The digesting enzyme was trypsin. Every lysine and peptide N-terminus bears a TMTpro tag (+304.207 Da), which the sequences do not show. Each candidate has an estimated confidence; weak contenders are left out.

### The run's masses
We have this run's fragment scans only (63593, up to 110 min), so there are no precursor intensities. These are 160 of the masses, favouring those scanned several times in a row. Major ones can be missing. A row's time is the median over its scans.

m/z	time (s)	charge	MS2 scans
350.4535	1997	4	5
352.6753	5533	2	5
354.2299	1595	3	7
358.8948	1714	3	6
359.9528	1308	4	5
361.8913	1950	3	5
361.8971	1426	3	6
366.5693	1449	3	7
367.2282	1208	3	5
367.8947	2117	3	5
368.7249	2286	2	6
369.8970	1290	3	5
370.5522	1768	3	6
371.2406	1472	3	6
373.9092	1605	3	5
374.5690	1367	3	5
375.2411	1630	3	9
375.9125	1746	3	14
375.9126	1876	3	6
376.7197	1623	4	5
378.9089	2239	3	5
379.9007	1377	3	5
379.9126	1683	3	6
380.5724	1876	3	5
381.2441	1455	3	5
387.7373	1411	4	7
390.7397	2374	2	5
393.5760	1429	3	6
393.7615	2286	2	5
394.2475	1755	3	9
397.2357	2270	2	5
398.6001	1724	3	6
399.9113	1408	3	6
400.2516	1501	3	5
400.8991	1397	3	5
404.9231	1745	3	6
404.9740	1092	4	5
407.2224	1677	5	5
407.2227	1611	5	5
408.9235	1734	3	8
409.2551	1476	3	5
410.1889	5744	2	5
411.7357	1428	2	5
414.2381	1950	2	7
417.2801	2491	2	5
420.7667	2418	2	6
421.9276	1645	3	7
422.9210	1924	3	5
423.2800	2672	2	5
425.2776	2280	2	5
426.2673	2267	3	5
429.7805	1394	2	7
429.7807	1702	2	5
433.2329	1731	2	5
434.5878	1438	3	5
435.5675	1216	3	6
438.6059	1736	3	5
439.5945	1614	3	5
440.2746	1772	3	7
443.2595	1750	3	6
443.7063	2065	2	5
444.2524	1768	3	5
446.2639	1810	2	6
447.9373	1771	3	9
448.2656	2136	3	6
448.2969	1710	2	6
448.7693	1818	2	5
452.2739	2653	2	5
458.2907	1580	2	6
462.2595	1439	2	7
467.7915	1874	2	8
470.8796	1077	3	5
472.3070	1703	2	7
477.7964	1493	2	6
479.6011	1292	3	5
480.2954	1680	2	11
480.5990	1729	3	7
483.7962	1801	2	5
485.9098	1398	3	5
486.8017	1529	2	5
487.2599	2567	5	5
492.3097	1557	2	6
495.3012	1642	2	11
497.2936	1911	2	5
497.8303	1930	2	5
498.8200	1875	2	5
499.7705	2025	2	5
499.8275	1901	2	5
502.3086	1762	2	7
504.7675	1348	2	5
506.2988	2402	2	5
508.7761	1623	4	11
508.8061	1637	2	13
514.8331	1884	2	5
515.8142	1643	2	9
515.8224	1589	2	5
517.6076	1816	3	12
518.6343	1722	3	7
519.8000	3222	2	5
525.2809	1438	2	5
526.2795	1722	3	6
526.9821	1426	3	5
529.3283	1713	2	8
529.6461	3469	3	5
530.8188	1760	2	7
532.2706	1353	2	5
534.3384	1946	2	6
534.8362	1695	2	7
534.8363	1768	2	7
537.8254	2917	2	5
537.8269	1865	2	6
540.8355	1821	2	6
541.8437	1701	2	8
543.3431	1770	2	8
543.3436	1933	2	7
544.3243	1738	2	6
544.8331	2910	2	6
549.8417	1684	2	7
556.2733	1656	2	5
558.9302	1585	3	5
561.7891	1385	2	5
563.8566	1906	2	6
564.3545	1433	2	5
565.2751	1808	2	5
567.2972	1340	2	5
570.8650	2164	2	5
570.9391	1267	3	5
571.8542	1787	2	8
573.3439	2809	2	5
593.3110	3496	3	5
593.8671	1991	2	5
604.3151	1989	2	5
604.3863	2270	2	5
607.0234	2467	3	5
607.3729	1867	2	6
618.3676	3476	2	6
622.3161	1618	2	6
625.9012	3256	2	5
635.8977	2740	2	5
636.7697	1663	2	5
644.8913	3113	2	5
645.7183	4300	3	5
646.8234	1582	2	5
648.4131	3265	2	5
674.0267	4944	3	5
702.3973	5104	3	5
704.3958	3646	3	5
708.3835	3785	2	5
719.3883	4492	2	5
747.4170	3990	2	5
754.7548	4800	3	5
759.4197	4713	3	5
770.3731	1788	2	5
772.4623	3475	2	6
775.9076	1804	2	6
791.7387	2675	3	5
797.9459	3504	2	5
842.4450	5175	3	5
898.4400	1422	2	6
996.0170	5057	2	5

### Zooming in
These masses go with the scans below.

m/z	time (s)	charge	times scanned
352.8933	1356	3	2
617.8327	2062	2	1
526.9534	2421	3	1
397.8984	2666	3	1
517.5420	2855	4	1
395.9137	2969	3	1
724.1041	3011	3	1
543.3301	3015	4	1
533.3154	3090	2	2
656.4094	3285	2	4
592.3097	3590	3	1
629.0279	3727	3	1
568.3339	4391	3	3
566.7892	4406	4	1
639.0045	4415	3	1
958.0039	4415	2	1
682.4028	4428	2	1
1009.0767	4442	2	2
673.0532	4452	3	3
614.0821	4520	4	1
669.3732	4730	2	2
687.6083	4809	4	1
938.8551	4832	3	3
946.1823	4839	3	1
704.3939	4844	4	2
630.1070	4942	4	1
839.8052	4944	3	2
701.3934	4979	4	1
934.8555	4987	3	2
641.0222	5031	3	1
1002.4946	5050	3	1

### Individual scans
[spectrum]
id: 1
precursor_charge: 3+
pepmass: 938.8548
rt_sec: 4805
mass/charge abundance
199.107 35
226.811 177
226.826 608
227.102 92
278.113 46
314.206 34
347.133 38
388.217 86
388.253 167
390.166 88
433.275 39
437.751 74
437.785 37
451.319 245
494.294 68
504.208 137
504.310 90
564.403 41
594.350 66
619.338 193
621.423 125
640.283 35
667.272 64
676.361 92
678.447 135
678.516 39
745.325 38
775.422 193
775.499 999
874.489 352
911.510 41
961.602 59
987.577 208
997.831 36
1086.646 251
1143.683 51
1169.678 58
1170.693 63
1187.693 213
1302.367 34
Peak identities: 451.319 is y1; 564.403 is y2; 621.423 is y3; 678.447 is y4; 775.499 is y5; 388.253 is y5 2+; 437.785 is y6 2+; 961.602 is y7; 433.275 is b1; 504.310 is b2; 619.338 is b3; 676.361 is b4; 775.422 is b5; 874.489 is b6; 987.577 is b7; 1086.646 is b8; 1187.693 is b9; 1169.678 is b9-H2O; 199.107 is int TP; 227.102 is int PE; 278.113 is int YN; 314.206 is int IVT; 390.166 is int PEY; 504.208 is int PEYN; 667.272 is int PEYNY
Best hit: QADGVVIVTPEYNYSVPGGLK (very strong)

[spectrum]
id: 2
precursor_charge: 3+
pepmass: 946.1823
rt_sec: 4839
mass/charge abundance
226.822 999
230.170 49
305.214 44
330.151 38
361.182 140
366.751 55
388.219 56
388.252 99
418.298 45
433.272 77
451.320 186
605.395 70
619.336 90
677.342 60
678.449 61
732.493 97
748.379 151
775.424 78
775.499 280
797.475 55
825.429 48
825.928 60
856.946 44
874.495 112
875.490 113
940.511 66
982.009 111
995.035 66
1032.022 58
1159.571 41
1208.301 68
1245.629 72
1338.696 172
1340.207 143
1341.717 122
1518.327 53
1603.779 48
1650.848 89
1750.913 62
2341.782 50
Peak identities: 451.320 is y1; 678.449 is y4; 775.499 is y5; 388.252 is y5 2+; 825.429 is y12 2+; 1750.913 is y13; 433.272 is b1; 619.336 is b3; 775.424 is b5; 874.495 is b6; 940.511 is precursor-NH3 3+; 305.214 is whole tag; 825.928 is y12 2+ 13C
Best hit: QADGVVIVTPEYNYSVPGGLK and a sodium ion in place of a proton (+21.982 Da), position not fixed by the fragments (weak)

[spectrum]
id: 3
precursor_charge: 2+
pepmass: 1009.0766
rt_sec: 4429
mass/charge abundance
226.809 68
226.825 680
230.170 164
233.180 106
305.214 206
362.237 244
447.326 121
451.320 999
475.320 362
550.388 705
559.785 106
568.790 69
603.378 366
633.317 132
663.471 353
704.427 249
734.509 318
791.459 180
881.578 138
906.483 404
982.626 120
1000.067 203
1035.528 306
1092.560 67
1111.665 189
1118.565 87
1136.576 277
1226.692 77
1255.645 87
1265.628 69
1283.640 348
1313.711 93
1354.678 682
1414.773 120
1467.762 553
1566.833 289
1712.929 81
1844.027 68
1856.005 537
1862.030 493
Peak identities: 451.320 is y1; 550.388 is y2; 663.471 is y3; 734.509 is y4; 881.578 is y5; 982.626 is y6; 1111.665 is y7; 1226.692 is y8; 1414.773 is y10; 362.237 is b1; 475.320 is b2; 603.378 is b3; 704.427 is b4; 791.459 is b5; 906.483 is b6; 1035.528 is b7; 1136.576 is b8; 1283.640 is b9; 1354.678 is b10; 1467.762 is b11; 1566.833 is b12; 1118.565 is b8-H2O; 1265.628 is b9-H2O; 447.326 is a2; 1255.645 is a9; 1000.067 is precursor-H2O 2+; 305.214 is whole tag
Best hit: GLQTSDETFAIVK (very strong)

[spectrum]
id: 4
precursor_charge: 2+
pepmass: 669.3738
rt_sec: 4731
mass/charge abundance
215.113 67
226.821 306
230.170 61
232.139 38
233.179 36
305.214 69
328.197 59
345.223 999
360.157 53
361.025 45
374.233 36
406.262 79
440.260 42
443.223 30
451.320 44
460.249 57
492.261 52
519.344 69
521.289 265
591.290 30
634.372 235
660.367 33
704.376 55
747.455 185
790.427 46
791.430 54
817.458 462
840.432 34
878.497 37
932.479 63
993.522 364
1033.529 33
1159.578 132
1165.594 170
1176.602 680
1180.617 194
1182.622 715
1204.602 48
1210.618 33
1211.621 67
Peak identities: 232.139 is y2; 345.223 is y3; 460.249 is y4; 591.290 is y5; 704.376 is y6; 817.458 is y7; 932.479 is y8; 406.262 is b1; 521.289 is b2; 634.372 is b3; 747.455 is b4; 878.497 is b5; 993.522 is b6; 215.113 is y2-NH3; 328.197 is y3-NH3; 443.223 is y4-NH3; 660.367 is precursor-H2O 2+; 360.157 is int LMD; 305.214 is whole tag
Best hit: TDILMDLGR (very strong)

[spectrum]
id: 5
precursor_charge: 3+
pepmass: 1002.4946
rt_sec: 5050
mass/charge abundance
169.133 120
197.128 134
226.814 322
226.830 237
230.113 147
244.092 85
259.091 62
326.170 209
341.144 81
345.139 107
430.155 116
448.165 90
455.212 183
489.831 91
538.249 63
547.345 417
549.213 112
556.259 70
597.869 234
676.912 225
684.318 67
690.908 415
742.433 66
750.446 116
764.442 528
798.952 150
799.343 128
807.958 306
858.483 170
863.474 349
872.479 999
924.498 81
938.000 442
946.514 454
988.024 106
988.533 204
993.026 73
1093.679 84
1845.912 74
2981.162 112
Peak identities: 448.165 is y4; 549.213 is y5; 489.831 is b3 2+; 1093.679 is b4; 547.345 is b4 2+; 597.869 is b5 2+; 690.908 is b6 2+; 764.442 is b7 2+; 807.958 is b8 2+; 872.479 is b9 2+; 938.000 is b10 2+; 430.155 is y4-H2O; 798.952 is b8-H2O 2+; 863.474 is b9-H2O 2+; 993.026 is b11-H2O 2+; 169.133 is int PV-CO; 197.128 is int PV; 230.113 is int TQ; 244.092 is int QD; 259.091 is int EE; 326.170 is int PVE; 345.139 is int TQD; 455.212 is int PVEE; 556.259 is int PVEET; 684.318 is int PVEETQ
Best hit: QKLDTWFSEMQPVEETQDGE (very strong)

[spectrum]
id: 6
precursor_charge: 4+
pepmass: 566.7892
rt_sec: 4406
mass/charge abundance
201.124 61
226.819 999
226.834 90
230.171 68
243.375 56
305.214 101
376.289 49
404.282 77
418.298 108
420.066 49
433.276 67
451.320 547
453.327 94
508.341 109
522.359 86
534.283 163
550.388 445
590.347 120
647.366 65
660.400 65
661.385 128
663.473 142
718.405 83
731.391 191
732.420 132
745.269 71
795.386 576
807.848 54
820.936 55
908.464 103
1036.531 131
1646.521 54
Peak identities: none made
Best hit: no peptide assigned

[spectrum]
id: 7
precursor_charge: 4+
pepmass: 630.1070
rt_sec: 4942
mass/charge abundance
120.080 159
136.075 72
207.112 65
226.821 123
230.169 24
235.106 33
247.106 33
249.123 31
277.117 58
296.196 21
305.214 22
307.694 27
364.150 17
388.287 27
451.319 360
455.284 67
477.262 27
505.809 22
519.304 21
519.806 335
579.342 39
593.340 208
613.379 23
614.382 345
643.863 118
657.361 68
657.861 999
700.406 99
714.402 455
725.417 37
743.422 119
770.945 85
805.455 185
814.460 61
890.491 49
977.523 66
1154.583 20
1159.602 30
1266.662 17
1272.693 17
Peak identities: 451.319 is y1; 614.382 is y2; 307.694 is y2 2+; 743.422 is y3; 890.491 is y4; 977.523 is y5; 477.262 is b2; 455.284 is b3 2+; 519.806 is b4 2+; 593.340 is b5 2+; 657.861 is b6 2+; 714.402 is b7 2+; 770.945 is b8 2+; 814.460 is b9 2+; 725.417 is y3-H2O; 805.455 is b9-H2O 2+; 207.112 is int SF-CO; 235.106 is int SF; 249.123 is int EF-CO; 277.117 is int EF; 364.150 is int SFE; 120.080 is F immonium; 136.075 is Y immonium; 305.214 is whole tag
Best hit: GDKEFEIISFEYK (very strong)

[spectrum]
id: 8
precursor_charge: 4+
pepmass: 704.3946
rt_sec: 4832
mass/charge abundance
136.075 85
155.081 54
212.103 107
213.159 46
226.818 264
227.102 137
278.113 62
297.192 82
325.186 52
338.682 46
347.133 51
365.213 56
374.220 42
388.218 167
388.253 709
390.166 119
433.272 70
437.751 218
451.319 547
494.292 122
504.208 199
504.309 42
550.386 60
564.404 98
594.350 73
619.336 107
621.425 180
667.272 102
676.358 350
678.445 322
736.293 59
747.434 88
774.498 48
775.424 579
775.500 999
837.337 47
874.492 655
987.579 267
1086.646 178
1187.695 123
Same neutral mass as scan 1, at another charge and at about the same time. The peaks in common include that scan's b8, b9, y1, y2, y3, y4, y5 and y5 2+.
Peak identities: 451.319 is y1; 564.404 is y2; 621.425 is y3; 678.445 is y4; 775.500 is y5; 388.253 is y5 2+; 433.272 is b1; 504.309 is b2; 619.336 is b3; 676.358 is b4; 775.424 is b5; 874.492 is b6; 987.579 is b7; 1086.646 is b8; 1187.695 is b9; 747.434 is a5; 155.081 is int PG; 212.103 is int PGG; 213.159 is int VI; 227.102 is int PE; 278.113 is int YN; 325.186 is int PGGL; 390.166 is int PEY; 504.208 is int PEYN; 667.272 is int PEYNY; 136.075 is Y immonium
Best hit: QADGVVIVTPEYNYSVPGGLK (very strong)

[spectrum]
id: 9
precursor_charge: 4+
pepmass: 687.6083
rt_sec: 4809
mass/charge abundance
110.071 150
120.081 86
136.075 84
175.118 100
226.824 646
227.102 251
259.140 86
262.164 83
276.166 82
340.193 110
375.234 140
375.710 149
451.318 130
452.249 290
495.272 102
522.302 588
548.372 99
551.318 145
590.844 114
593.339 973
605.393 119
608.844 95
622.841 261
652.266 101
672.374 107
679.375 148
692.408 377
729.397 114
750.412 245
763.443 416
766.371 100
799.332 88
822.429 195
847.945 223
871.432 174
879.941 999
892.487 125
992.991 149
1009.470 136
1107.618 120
Peak identities: 175.118 is y1; 276.166 is y2; 375.234 is y3; 522.302 is y4; 593.339 is y5; 692.408 is y6; 763.443 is y7; 892.487 is y8; 495.272 is y9 2+; 452.249 is b1; 551.318 is b2; 679.375 is b3; 750.412 is b4; 1107.618 is b7; 622.841 is b8 2+; 672.374 is b9 2+; 729.397 is b10 2+; 822.429 is b12 2+; 879.941 is b13 2+; 992.991 is b15 2+; 259.140 is y2-NH3; 871.432 is b13-NH3 2+; 227.102 is int PE; 110.071 is H immonium; 120.081 is F immonium
Best hit: M(ox)VQAPIFHVNADDPEAVAFVTR (very strong)

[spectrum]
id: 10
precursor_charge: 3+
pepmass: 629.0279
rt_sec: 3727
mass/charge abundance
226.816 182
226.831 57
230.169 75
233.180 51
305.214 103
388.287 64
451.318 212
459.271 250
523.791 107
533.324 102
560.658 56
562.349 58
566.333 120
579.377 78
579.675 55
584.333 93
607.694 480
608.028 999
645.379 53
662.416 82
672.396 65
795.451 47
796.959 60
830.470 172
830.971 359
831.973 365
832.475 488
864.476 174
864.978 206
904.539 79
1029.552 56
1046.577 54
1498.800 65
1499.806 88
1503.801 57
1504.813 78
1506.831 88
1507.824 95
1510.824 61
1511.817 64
Peak identities: 451.318 is y1; 579.377 is y2; 533.324 is b2; 459.271 is b5 2+; 1046.577 is b6; 523.791 is b6 2+; 562.349 is y2-NH3; 662.416 is y3-CH4SO; 904.539 is y5-CH4SO; 672.396 is b3-NH3; 1029.552 is b6-NH3; 607.694 is precursor-CH4SO 3+; 305.214 is whole tag; 608.028 is precursor-CH4SO 3+ 13C
Best hit: LDRIDELM(ox)QK (very strong)

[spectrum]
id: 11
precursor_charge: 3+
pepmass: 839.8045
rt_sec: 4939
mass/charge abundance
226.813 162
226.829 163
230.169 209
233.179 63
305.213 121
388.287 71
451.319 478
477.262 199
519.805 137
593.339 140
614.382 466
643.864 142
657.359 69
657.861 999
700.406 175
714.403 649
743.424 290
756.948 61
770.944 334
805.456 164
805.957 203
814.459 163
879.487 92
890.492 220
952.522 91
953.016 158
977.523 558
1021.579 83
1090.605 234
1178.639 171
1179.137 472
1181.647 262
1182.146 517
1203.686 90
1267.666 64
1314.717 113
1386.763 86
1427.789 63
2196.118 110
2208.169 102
Same neutral mass as scan 7, in a different charge state and at about the same time. Recurring here: scan 7's b7 2+, b8 2+, b9 2+, y1, y2, y3, y4 and y5.
Peak identities: 451.319 is y1; 614.382 is y2; 743.424 is y3; 890.492 is y4; 977.523 is y5; 1090.605 is y6; 1203.686 is y7; 477.262 is b2; 519.805 is b4 2+; 593.339 is b5 2+; 1314.717 is b6; 657.861 is b6 2+; 1427.789 is b7; 714.403 is b7 2+; 770.944 is b8 2+; 814.459 is b9 2+; 952.522 is b11 2+; 1021.579 is b4-NH3; 805.456 is b9-H2O 2+; 879.487 is b10-NH3 2+; 305.213 is whole tag; 805.957 is b9-H2O 2+ 13C; 953.016 is b11 2+ 13C
Best hit: GDKEFEIISFEYK (very strong)

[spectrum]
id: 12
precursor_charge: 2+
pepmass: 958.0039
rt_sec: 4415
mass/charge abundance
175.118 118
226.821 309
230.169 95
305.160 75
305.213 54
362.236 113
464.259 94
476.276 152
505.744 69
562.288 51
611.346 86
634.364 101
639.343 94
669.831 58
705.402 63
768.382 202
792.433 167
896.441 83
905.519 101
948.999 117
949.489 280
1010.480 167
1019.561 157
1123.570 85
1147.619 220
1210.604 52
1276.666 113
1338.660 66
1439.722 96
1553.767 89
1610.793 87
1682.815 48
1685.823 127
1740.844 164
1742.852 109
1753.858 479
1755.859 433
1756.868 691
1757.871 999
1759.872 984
Peak identities: 175.118 is y1; 464.259 is y4; 634.364 is y6; 705.402 is y7; 792.433 is y8; 905.519 is y9; 1019.561 is y10; 1147.619 is y11; 1276.666 is y12; 1439.722 is y13; 1553.767 is y14; 362.236 is b1; 476.276 is b2; 639.343 is b3; 768.382 is b4; 896.441 is b5; 1010.480 is b6; 1123.570 is b7; 1210.604 is b8; 1338.660 is b10; 305.160 is y2-NH3; 611.346 is a3; 948.999 is precursor-H2O 2+; 949.489 is precursor-NH3 2+; 305.213 is whole tag
Best hit: GNYEQNLSAGIAAFR (very strong)

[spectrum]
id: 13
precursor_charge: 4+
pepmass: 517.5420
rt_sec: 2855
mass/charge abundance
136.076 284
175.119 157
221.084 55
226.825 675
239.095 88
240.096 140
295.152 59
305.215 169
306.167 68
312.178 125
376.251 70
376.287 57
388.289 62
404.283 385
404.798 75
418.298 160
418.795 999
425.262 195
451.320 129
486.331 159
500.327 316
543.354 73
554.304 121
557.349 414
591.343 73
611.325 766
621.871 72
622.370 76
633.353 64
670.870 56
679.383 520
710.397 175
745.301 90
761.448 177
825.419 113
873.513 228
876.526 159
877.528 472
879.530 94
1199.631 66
Peak identities: 175.119 is y1; 312.178 is y2; 425.262 is y3; 554.304 is y4; 611.325 is y5; 306.167 is y5 2+; 710.397 is y6; 825.419 is y7; 404.283 is b1; 418.795 is b2 2+; 500.327 is b3 2+; 557.349 is b4 2+; 621.871 is b5 2+; 679.383 is b6 2+; 295.152 is y2-NH3; 670.870 is b6-NH3 2+; 376.287 is a1; 136.076 is Y immonium; 305.215 is whole tag; 622.370 is b5 2+ 13C
Best hit: VKYNEDVGELHR (very strong)

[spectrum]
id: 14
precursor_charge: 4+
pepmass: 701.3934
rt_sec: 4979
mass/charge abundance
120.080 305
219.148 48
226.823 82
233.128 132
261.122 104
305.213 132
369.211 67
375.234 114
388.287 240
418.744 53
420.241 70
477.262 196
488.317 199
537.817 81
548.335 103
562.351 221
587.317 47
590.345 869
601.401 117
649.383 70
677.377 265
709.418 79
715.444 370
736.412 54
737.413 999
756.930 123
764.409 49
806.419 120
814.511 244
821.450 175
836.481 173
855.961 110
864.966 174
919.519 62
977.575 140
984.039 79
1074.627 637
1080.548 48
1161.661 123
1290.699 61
Peak identities: 375.234 is y3; 488.317 is y4; 601.401 is y5; 715.444 is y6; 814.511 is y7; 977.575 is y8; 1074.627 is y9; 537.817 is y9 2+; 1161.661 is y10; 1290.699 is y11; 919.519 is y13 2+; 984.039 is y14 2+; 420.241 is b1; 477.262 is b2; 590.345 is b3; 737.413 is b4; 836.481 is b5; 1080.548 is b7; 756.930 is b8 2+; 821.450 is b9 2+; 864.966 is b10 2+; 855.961 is b10-H2O 2+; 562.351 is a3; 709.418 is a4; 233.128 is int PY-CO; 261.122 is int PY; 548.335 is int DK; 587.317 is int PYVNL; 649.383 is int KES; 677.377 is int EDK; 764.409 is int DKES; 806.419 is int EDKE; 120.080 is F immonium; 305.213 is whole tag
Best hit: DGIFVEDKESPYVNLIVTR (very strong)

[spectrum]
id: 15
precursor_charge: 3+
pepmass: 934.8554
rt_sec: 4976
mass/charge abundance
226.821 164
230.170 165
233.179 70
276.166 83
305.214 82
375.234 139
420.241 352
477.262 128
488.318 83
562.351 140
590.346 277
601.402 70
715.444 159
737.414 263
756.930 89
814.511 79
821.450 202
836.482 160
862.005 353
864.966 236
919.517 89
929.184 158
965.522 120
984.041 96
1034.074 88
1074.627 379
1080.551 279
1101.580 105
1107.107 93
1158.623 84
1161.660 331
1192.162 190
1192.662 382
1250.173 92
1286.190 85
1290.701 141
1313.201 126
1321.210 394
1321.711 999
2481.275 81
The same neutral mass as scan 14, in a different charge state and at about the same time. Shared peaks include scan 14's y5, y6, y7, y9, y10, y11, y13 2+ and y14 2+.
Peak identities: 276.166 is y2; 375.234 is y3; 488.318 is y4; 601.402 is y5; 715.444 is y6; 814.511 is y7; 1074.627 is y9; 1161.660 is y10; 1290.701 is y11; 862.005 is y12 2+; 919.517 is y13 2+; 984.041 is y14 2+; 1107.107 is y16 2+; 1192.162 is y18 2+; 420.241 is b1; 477.262 is b2; 590.346 is b3; 737.414 is b4; 836.482 is b5; 965.522 is b6; 1080.551 is b7; 756.930 is b8 2+; 821.450 is b9 2+; 864.966 is b10 2+; 1101.580 is b14 2+; 562.351 is a3; 929.184 is precursor-NH3 3+; 305.214 is whole tag; 1192.662 is y18 2+ 13C
Best hit: DGIFVEDKESPYVNLIVTR (very strong)

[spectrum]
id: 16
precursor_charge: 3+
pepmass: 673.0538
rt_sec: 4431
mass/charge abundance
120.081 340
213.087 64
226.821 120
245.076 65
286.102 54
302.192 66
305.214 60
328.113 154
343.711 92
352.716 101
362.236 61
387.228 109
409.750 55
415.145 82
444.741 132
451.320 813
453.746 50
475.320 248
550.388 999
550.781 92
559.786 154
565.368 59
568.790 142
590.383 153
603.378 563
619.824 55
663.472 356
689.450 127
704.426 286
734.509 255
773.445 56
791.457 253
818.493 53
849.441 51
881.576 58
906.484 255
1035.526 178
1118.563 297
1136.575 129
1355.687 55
Same neutral mass as scan 3, in a different charge state and at about the same time. Recurring here: scan 3's b6, b7, b8, y1, y2, y3, y4 and y5.
Peak identities: 451.320 is y1; 550.388 is y2; 663.472 is y3; 734.509 is y4; 881.576 is y5; 362.236 is b1; 475.320 is b2; 603.378 is b3; 704.426 is b4; 791.457 is b5; 906.484 is b6; 1035.526 is b7; 1136.575 is b8; 773.445 is b5-H2O; 1118.563 is b8-H2O; 245.076 is int DE; 120.081 is F immonium; 305.214 is whole tag
Best hit: GLQTSDETFAIVK (very strong)

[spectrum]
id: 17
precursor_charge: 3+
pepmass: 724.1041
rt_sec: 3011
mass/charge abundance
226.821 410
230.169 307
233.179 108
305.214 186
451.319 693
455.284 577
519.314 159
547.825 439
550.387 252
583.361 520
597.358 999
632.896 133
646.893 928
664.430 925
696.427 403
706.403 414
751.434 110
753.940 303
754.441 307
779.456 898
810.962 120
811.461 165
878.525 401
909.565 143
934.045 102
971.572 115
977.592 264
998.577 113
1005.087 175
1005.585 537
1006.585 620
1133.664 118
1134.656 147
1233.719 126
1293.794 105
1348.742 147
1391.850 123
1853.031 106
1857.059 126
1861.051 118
Peak identities: 451.319 is y1; 550.387 is y2; 664.430 is y3; 779.456 is y4; 878.525 is y5; 977.592 is y6; 909.565 is b3; 455.284 is b3 2+; 519.314 is b4 2+; 547.825 is b5 2+; 597.358 is b6 2+; 646.893 is b7 2+; 1391.850 is b8; 696.427 is b8 2+; 753.940 is b9 2+; 810.962 is b10 2+; 305.214 is whole tag; 754.441 is b9 2+ 13C; 811.461 is b10 2+ 13C
Best hit: GKDQGVVVN(deam)NVK (very strong)

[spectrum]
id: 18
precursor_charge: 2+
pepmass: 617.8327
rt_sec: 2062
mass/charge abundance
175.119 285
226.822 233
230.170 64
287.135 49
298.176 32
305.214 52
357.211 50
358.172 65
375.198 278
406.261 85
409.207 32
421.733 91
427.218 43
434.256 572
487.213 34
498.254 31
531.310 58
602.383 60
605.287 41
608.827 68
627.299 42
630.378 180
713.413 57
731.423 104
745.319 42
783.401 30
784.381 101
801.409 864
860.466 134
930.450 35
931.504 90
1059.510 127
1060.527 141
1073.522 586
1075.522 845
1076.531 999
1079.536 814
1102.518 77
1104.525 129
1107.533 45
Peak identities: 175.119 is y1; 375.198 is y3; 605.287 is y5; 801.409 is y7; 434.256 is b1; 531.310 is b2; 630.378 is b3; 731.423 is b4; 860.466 is b5; 931.504 is b6; 287.135 is y2-NH3; 358.172 is y3-NH3; 487.213 is y4-NH3; 783.401 is y7-H2O; 784.381 is y7-NH3; 713.413 is b4-H2O; 406.261 is a1; 602.383 is a3; 608.827 is precursor-H2O 2+; 298.176 is int PVT; 427.218 is int PVTE; 498.254 is int PVTEA; 627.299 is int PVTEAE; 305.214 is whole tag
Best hit: EPVTEAER (very strong)

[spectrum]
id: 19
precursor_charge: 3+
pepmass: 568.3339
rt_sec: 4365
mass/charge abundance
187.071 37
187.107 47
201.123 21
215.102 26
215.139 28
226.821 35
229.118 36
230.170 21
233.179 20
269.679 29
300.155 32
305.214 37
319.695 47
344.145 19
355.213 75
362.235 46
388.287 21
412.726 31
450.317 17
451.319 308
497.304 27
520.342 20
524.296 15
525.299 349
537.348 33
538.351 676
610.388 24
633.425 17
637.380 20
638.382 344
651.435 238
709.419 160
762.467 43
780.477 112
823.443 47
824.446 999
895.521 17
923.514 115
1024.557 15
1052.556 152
Peak identities: 451.319 is y1; 538.351 is y2; 269.679 is y2 2+; 651.435 is y3; 780.477 is y4; 362.235 is b1; 525.299 is b2; 638.382 is b3; 709.419 is b4; 824.446 is b5; 923.514 is b6; 1052.556 is b7; 520.342 is y2-H2O; 633.425 is y3-H2O; 762.467 is y4-H2O; 497.304 is a2; 610.388 is a3; 895.521 is a6; 1024.557 is a7; 187.071 is int AD; 187.107 is int DV-CO; 201.123 is int LS; 215.102 is int DV; 229.118 is int VE; 300.155 is int LAD; 344.145 is int DVE; 305.214 is whole tag
Best hit: GYLADVELSK (very strong)

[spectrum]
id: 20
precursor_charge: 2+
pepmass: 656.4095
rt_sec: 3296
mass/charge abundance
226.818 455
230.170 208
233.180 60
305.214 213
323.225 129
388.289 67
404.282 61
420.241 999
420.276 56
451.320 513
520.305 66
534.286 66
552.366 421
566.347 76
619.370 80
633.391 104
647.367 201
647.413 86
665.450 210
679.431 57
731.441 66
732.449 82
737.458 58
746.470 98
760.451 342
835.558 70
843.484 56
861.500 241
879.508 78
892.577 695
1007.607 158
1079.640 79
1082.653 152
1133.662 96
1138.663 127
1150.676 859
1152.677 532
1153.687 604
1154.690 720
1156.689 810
Peak identities: 451.320 is y1; 552.366 is y2; 665.450 is y3; 835.558 is y5; 892.577 is y6; 420.241 is b1; 534.286 is b3; 647.367 is b4; 760.451 is b5; 861.500 is b6; 843.484 is b6-H2O; 619.370 is a4; 305.214 is whole tag
Best hit: N(deam)GGLITK (very strong)

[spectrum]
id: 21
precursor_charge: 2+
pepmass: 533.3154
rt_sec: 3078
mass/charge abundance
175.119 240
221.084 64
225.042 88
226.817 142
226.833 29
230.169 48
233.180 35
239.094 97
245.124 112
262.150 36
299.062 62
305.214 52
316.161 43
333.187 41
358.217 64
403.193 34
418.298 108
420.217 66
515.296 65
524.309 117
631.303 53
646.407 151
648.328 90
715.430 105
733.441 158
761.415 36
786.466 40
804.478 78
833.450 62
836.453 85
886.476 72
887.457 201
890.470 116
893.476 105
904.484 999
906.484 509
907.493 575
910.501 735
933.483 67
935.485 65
Peak identities: 175.119 is y1; 262.150 is y2; 333.187 is y3; 420.217 is y4; 648.328 is y6; 418.298 is b1; 646.407 is b3; 733.441 is b4; 804.478 is b5; 245.124 is y2-NH3; 316.161 is y3-NH3; 403.193 is y4-NH3; 515.296 is y5-H2O; 631.303 is y6-NH3; 715.430 is b4-H2O; 786.466 is b5-H2O; 524.309 is precursor-H2O 2+; 305.214 is whole tag
Best hit: LDLSASR (very strong)

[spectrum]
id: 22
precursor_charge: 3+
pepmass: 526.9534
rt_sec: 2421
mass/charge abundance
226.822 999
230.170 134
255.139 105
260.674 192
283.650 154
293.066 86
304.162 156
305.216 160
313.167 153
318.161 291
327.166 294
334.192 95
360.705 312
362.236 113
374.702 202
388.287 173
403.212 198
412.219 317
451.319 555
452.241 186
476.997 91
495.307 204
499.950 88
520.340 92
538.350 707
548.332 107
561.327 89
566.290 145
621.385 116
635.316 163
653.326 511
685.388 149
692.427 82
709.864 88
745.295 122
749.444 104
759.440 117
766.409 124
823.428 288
Peak identities: 451.319 is y1; 538.350 is y2; 685.388 is y3; 362.236 is b1; 566.290 is b3; 653.326 is b4; 766.409 is b5; 823.428 is b6; 520.340 is y2-H2O; 260.674 is y2-H2O 2+; 621.385 is y3-CH4SO; 334.192 is y3-H2O 2+; 692.427 is y4-CH4SO; 749.444 is y5-CH4SO; 635.316 is b4-H2O; 305.216 is whole tag
Best hit: GM(ox)GSLGAM(ox)SK (very strong)

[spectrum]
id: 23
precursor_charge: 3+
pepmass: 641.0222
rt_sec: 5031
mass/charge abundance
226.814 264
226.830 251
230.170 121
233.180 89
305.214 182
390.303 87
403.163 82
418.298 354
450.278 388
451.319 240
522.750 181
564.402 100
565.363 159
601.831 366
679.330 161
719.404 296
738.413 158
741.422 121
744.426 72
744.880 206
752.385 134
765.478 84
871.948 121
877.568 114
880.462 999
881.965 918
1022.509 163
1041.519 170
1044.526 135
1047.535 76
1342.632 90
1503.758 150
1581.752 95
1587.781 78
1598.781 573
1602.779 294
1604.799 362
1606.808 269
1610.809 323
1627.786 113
Peak identities: 451.319 is y1; 564.402 is y2; 877.568 is y5; 601.831 is y8 2+; 1503.758 is y10; 752.385 is y10 2+; 418.298 is b1; 719.404 is b3; 390.303 is a1; 305.214 is whole tag
Best hit: IWDSTDALELK with a sodium ion in place of a proton (+21.982 Da) (unlocalised) (strong)

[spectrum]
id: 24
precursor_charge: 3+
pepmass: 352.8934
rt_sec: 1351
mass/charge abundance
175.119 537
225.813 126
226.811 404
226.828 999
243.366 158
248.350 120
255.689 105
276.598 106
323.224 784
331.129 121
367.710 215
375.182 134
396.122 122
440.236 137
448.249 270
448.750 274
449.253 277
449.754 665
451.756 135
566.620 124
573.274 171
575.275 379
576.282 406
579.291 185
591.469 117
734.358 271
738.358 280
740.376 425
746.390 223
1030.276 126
Peak identities: none made
Best hit: unidentified

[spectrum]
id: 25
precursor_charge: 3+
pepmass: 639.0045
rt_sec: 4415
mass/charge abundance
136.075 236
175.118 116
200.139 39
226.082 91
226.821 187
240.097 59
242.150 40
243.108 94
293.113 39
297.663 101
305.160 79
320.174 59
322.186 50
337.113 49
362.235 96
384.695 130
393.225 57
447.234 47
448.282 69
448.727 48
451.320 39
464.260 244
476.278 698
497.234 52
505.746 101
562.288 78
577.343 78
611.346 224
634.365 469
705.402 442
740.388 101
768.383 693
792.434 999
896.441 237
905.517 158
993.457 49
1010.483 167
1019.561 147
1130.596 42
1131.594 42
Same neutral mass as scan 12, at another charge and at about the same time. The peaks in common include that scan's b6, y1, y4, y6, y7, y8, y9 and y10.
Peak identities: 175.118 is y1; 322.186 is y2; 393.225 is y3; 464.260 is y4; 577.343 is y5; 634.365 is y6; 705.402 is y7; 792.434 is y8; 905.517 is y9; 1019.561 is y10; 362.235 is b1; 476.278 is b2; 768.383 is b4; 896.441 is b5; 1010.483 is b6; 305.160 is y2-NH3; 447.234 is y4-NH3; 1130.596 is y11-NH3; 993.457 is b6-NH3; 448.282 is a2; 611.346 is a3; 740.388 is a4; 242.150 is int AGI; 243.108 is int QN; 293.113 is int YE; 136.075 is Y immonium; 1131.594 is y11-NH3 13C
Best hit: GNYEQNLSAGIAAFR (very strong)

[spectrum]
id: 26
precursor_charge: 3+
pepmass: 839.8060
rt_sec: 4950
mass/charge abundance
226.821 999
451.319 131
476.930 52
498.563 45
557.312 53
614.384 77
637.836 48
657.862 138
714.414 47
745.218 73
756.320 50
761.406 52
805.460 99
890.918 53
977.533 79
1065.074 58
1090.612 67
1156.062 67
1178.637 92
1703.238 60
The same neutral mass as scan 7, at another charge and at about the same time. The peaks in common include scan 7's b6 2+, b7 2+, y1, y2 and y5.
Peak identities: 451.319 is y1; 614.384 is y2; 977.533 is y5; 1090.612 is y6; 657.862 is b6 2+; 714.414 is b7 2+; 805.460 is b9-H2O 2+
Best hit: GDKEFEIISFEYK (strong)

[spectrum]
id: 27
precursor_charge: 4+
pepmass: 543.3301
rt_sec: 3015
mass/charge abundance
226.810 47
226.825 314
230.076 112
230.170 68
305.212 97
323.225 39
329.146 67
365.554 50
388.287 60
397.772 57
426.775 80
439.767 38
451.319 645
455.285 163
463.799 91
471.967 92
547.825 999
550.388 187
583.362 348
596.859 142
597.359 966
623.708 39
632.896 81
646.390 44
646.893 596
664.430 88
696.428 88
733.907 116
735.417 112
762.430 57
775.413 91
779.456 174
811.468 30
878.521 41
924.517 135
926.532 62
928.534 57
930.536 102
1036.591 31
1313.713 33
The same neutral mass as scan 17, at another charge and at about the same time. The peaks in common include that scan's b6 2+, b7 2+, b8 2+, y1, y2, y3, y4 and y5.
Peak identities: 451.319 is y1; 550.388 is y2; 664.430 is y3; 779.456 is y4; 878.521 is y5; 439.767 is y5 2+; 397.772 is b2 2+; 455.285 is b3 2+; 547.825 is b5 2+; 597.359 is b6 2+; 646.893 is b7 2+; 696.428 is b8 2+; 762.430 is y4-NH3; 230.076 is int N(deam)N; 329.146 is int VN(deam)N; 305.212 is whole tag
Best hit: GKDQGVVVN(deam)NVK (strong)

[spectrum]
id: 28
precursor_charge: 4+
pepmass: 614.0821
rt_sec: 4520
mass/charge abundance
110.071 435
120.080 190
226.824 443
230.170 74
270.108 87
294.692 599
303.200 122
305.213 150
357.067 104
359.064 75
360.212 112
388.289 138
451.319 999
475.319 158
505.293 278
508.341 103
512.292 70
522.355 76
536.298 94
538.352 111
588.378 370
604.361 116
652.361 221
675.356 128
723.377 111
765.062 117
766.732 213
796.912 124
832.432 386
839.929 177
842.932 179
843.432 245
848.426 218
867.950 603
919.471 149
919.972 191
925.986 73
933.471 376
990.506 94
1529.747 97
Peak identities: 451.319 is y1; 588.378 is y2; 294.692 is y2 2+; 360.212 is y3 2+; 512.292 is y11 3+; 475.319 is b2; 604.361 is b3; 848.426 is b5; 919.471 is b6; 723.377 is b11 2+; 796.912 is b12 2+; 832.432 is b13 2+; 867.950 is b14 2+; 933.471 is b15 2+; 110.071 is H immonium; 120.080 is F immonium; 305.213 is whole tag
Best hit: GLEEDAEGLRAFAAMHK (very strong)

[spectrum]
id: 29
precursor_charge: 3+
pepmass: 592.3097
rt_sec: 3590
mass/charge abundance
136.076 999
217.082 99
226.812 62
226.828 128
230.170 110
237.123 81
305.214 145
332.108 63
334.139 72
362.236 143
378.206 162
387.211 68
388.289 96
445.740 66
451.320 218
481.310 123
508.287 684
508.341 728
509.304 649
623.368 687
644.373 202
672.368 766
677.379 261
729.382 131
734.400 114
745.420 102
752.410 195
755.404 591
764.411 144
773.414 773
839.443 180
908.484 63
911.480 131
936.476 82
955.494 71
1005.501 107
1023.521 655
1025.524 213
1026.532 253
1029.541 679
Peak identities: 451.320 is y1; 508.341 is y2; 623.368 is y3; 752.410 is y4; 839.443 is y5; 362.236 is b1; 509.304 is b2; 672.368 is b3; 773.414 is b4; 936.476 is b5; 734.400 is y4-H2O; 755.404 is b4-H2O; 1005.501 is b6-H2O; 481.310 is a2; 644.373 is a3; 745.420 is a4; 908.484 is a5; 217.082 is int SE; 332.108 is int SED; 136.076 is Y immonium; 305.214 is whole tag
Best hit: GFYTYSEDGK (very strong)
Probably co-isolated: GSLDSFVR/2 at m/z 592.83, with 508.287 is y4; 677.379 is b4; 764.411 is b5; 911.480 is b6

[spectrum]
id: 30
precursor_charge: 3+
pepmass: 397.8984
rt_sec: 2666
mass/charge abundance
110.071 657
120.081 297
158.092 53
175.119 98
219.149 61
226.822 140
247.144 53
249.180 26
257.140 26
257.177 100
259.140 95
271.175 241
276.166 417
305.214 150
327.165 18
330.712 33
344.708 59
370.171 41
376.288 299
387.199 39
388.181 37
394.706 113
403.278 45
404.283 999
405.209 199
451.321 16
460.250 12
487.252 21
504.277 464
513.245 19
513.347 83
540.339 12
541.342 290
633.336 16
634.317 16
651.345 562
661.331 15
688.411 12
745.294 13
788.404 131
Peak identities: 175.119 is y1; 276.166 is y2; 405.209 is y3; 504.277 is y4; 651.345 is y5; 788.404 is y6; 394.706 is y6 2+; 404.283 is b1; 541.342 is b2; 271.175 is b2 2+; 688.411 is b3; 344.708 is b3 2+; 158.092 is y1-NH3; 259.140 is y2-NH3; 387.199 is y3-H2O; 388.181 is y3-NH3; 487.252 is y4-NH3; 633.336 is y5-H2O; 634.317 is y5-NH3; 376.288 is a1; 513.347 is a2; 219.149 is int FV-CO; 247.144 is int FV; 513.245 is int HFVE; 110.071 is H immonium; 120.081 is F immonium; 305.214 is whole tag
Best hit: VHFVETR (very strong)

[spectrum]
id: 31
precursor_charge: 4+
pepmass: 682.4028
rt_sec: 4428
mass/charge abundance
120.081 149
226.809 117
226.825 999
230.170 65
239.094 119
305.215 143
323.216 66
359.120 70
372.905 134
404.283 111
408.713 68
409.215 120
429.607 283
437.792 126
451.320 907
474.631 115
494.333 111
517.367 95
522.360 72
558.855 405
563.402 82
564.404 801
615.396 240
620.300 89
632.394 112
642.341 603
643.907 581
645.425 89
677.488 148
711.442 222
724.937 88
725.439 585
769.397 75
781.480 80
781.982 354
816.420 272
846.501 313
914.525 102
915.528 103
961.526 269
Peak identities: 451.320 is y1; 564.404 is y2; 677.488 is y3; 437.792 is b2 2+; 494.333 is b3 2+; 558.855 is b4 2+; 372.905 is b4 3+; 615.396 is b5 2+; 643.907 is b6 2+; 429.607 is b6 3+; 725.439 is b7 2+; 781.982 is b8 2+; 846.501 is b9 2+; 961.526 is b11 2+; 359.120 is int N(deam)DQ; 305.215 is whole tag
Best hit: HKIEIGYLEN(deam)DQLLK (strong); alternatively HKIEIGYLENDQ(deam)LLK (very weak)
Same sequence; the site is what is uncertain.

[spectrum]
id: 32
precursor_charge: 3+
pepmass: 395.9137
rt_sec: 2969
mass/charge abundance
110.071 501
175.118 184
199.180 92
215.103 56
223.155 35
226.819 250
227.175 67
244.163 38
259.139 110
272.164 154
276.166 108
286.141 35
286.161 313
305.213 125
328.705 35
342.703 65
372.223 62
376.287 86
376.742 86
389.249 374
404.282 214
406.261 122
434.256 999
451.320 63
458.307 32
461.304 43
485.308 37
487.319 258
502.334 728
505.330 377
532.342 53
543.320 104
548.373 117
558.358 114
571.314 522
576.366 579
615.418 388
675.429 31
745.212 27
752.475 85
Peak identities: 175.118 is y1; 276.166 is y2; 389.249 is y3; 502.334 is y4; 615.418 is y5; 752.475 is y6; 376.742 is y6 2+; 434.256 is b1; 571.314 is b2; 286.161 is b2 2+; 342.703 is b3 2+; 259.139 is y2-NH3; 372.223 is y3-NH3; 485.308 is y4-NH3; 406.261 is a1; 543.320 is a2; 199.180 is int LL-CO; 227.175 is int LL; 110.071 is H immonium; 305.213 is whole tag
Best hit: EHLLLTR (very strong)

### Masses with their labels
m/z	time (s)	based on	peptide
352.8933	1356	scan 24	unknown
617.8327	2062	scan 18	EPVTEAER
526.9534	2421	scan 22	GM(ox)GSLGAM(ox)SK
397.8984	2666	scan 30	VHFVETR
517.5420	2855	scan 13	VKYNEDVGELHR
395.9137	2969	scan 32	EHLLLTR
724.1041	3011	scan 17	GKDQGVVVN(deam)NVK
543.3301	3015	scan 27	GKDQGVVVN(deam)NVK
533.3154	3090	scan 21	LDLSASR
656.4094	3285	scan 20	N(deam)GGLITK
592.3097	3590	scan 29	GFYTYSEDGK
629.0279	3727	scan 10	LDRIDELM(ox)QK
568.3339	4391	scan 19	GYLADVELSK
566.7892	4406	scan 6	unknown
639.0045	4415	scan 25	GNYEQNLSAGIAAFR
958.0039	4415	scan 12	GNYEQNLSAGIAAFR
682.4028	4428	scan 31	HKIEIGYLEN(deam)DQLLK (site uncertain)
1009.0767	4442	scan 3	GLQTSDETFAIVK
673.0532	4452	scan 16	GLQTSDETFAIVK
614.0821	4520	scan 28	GLEEDAEGLRAFAAMHK
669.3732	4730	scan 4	TDILMDLGR
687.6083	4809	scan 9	M(ox)VQAPIFHVNADDPEAVAFVTR
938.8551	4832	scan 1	QADGVVIVTPEYNYSVPGGLK
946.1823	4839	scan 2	QADGVVIVTPEYNYSVPGGLK + a sodium ion in place of a proton (+21.982 Da) (site open) (only a guess)
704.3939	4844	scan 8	QADGVVIVTPEYNYSVPGGLK
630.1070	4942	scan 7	GDKEFEIISFEYK
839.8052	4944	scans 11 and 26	GDKEFEIISFEYK
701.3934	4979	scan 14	DGIFVEDKESPYVNLIVTR
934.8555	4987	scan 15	DGIFVEDKESPYVNLIVTR
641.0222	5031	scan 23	IWDSTDALELK, carrying a sodium ion in place of a proton (+21.982 Da) at an undetermined site
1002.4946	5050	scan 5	QKLDTWFSEMQPVEETQDGE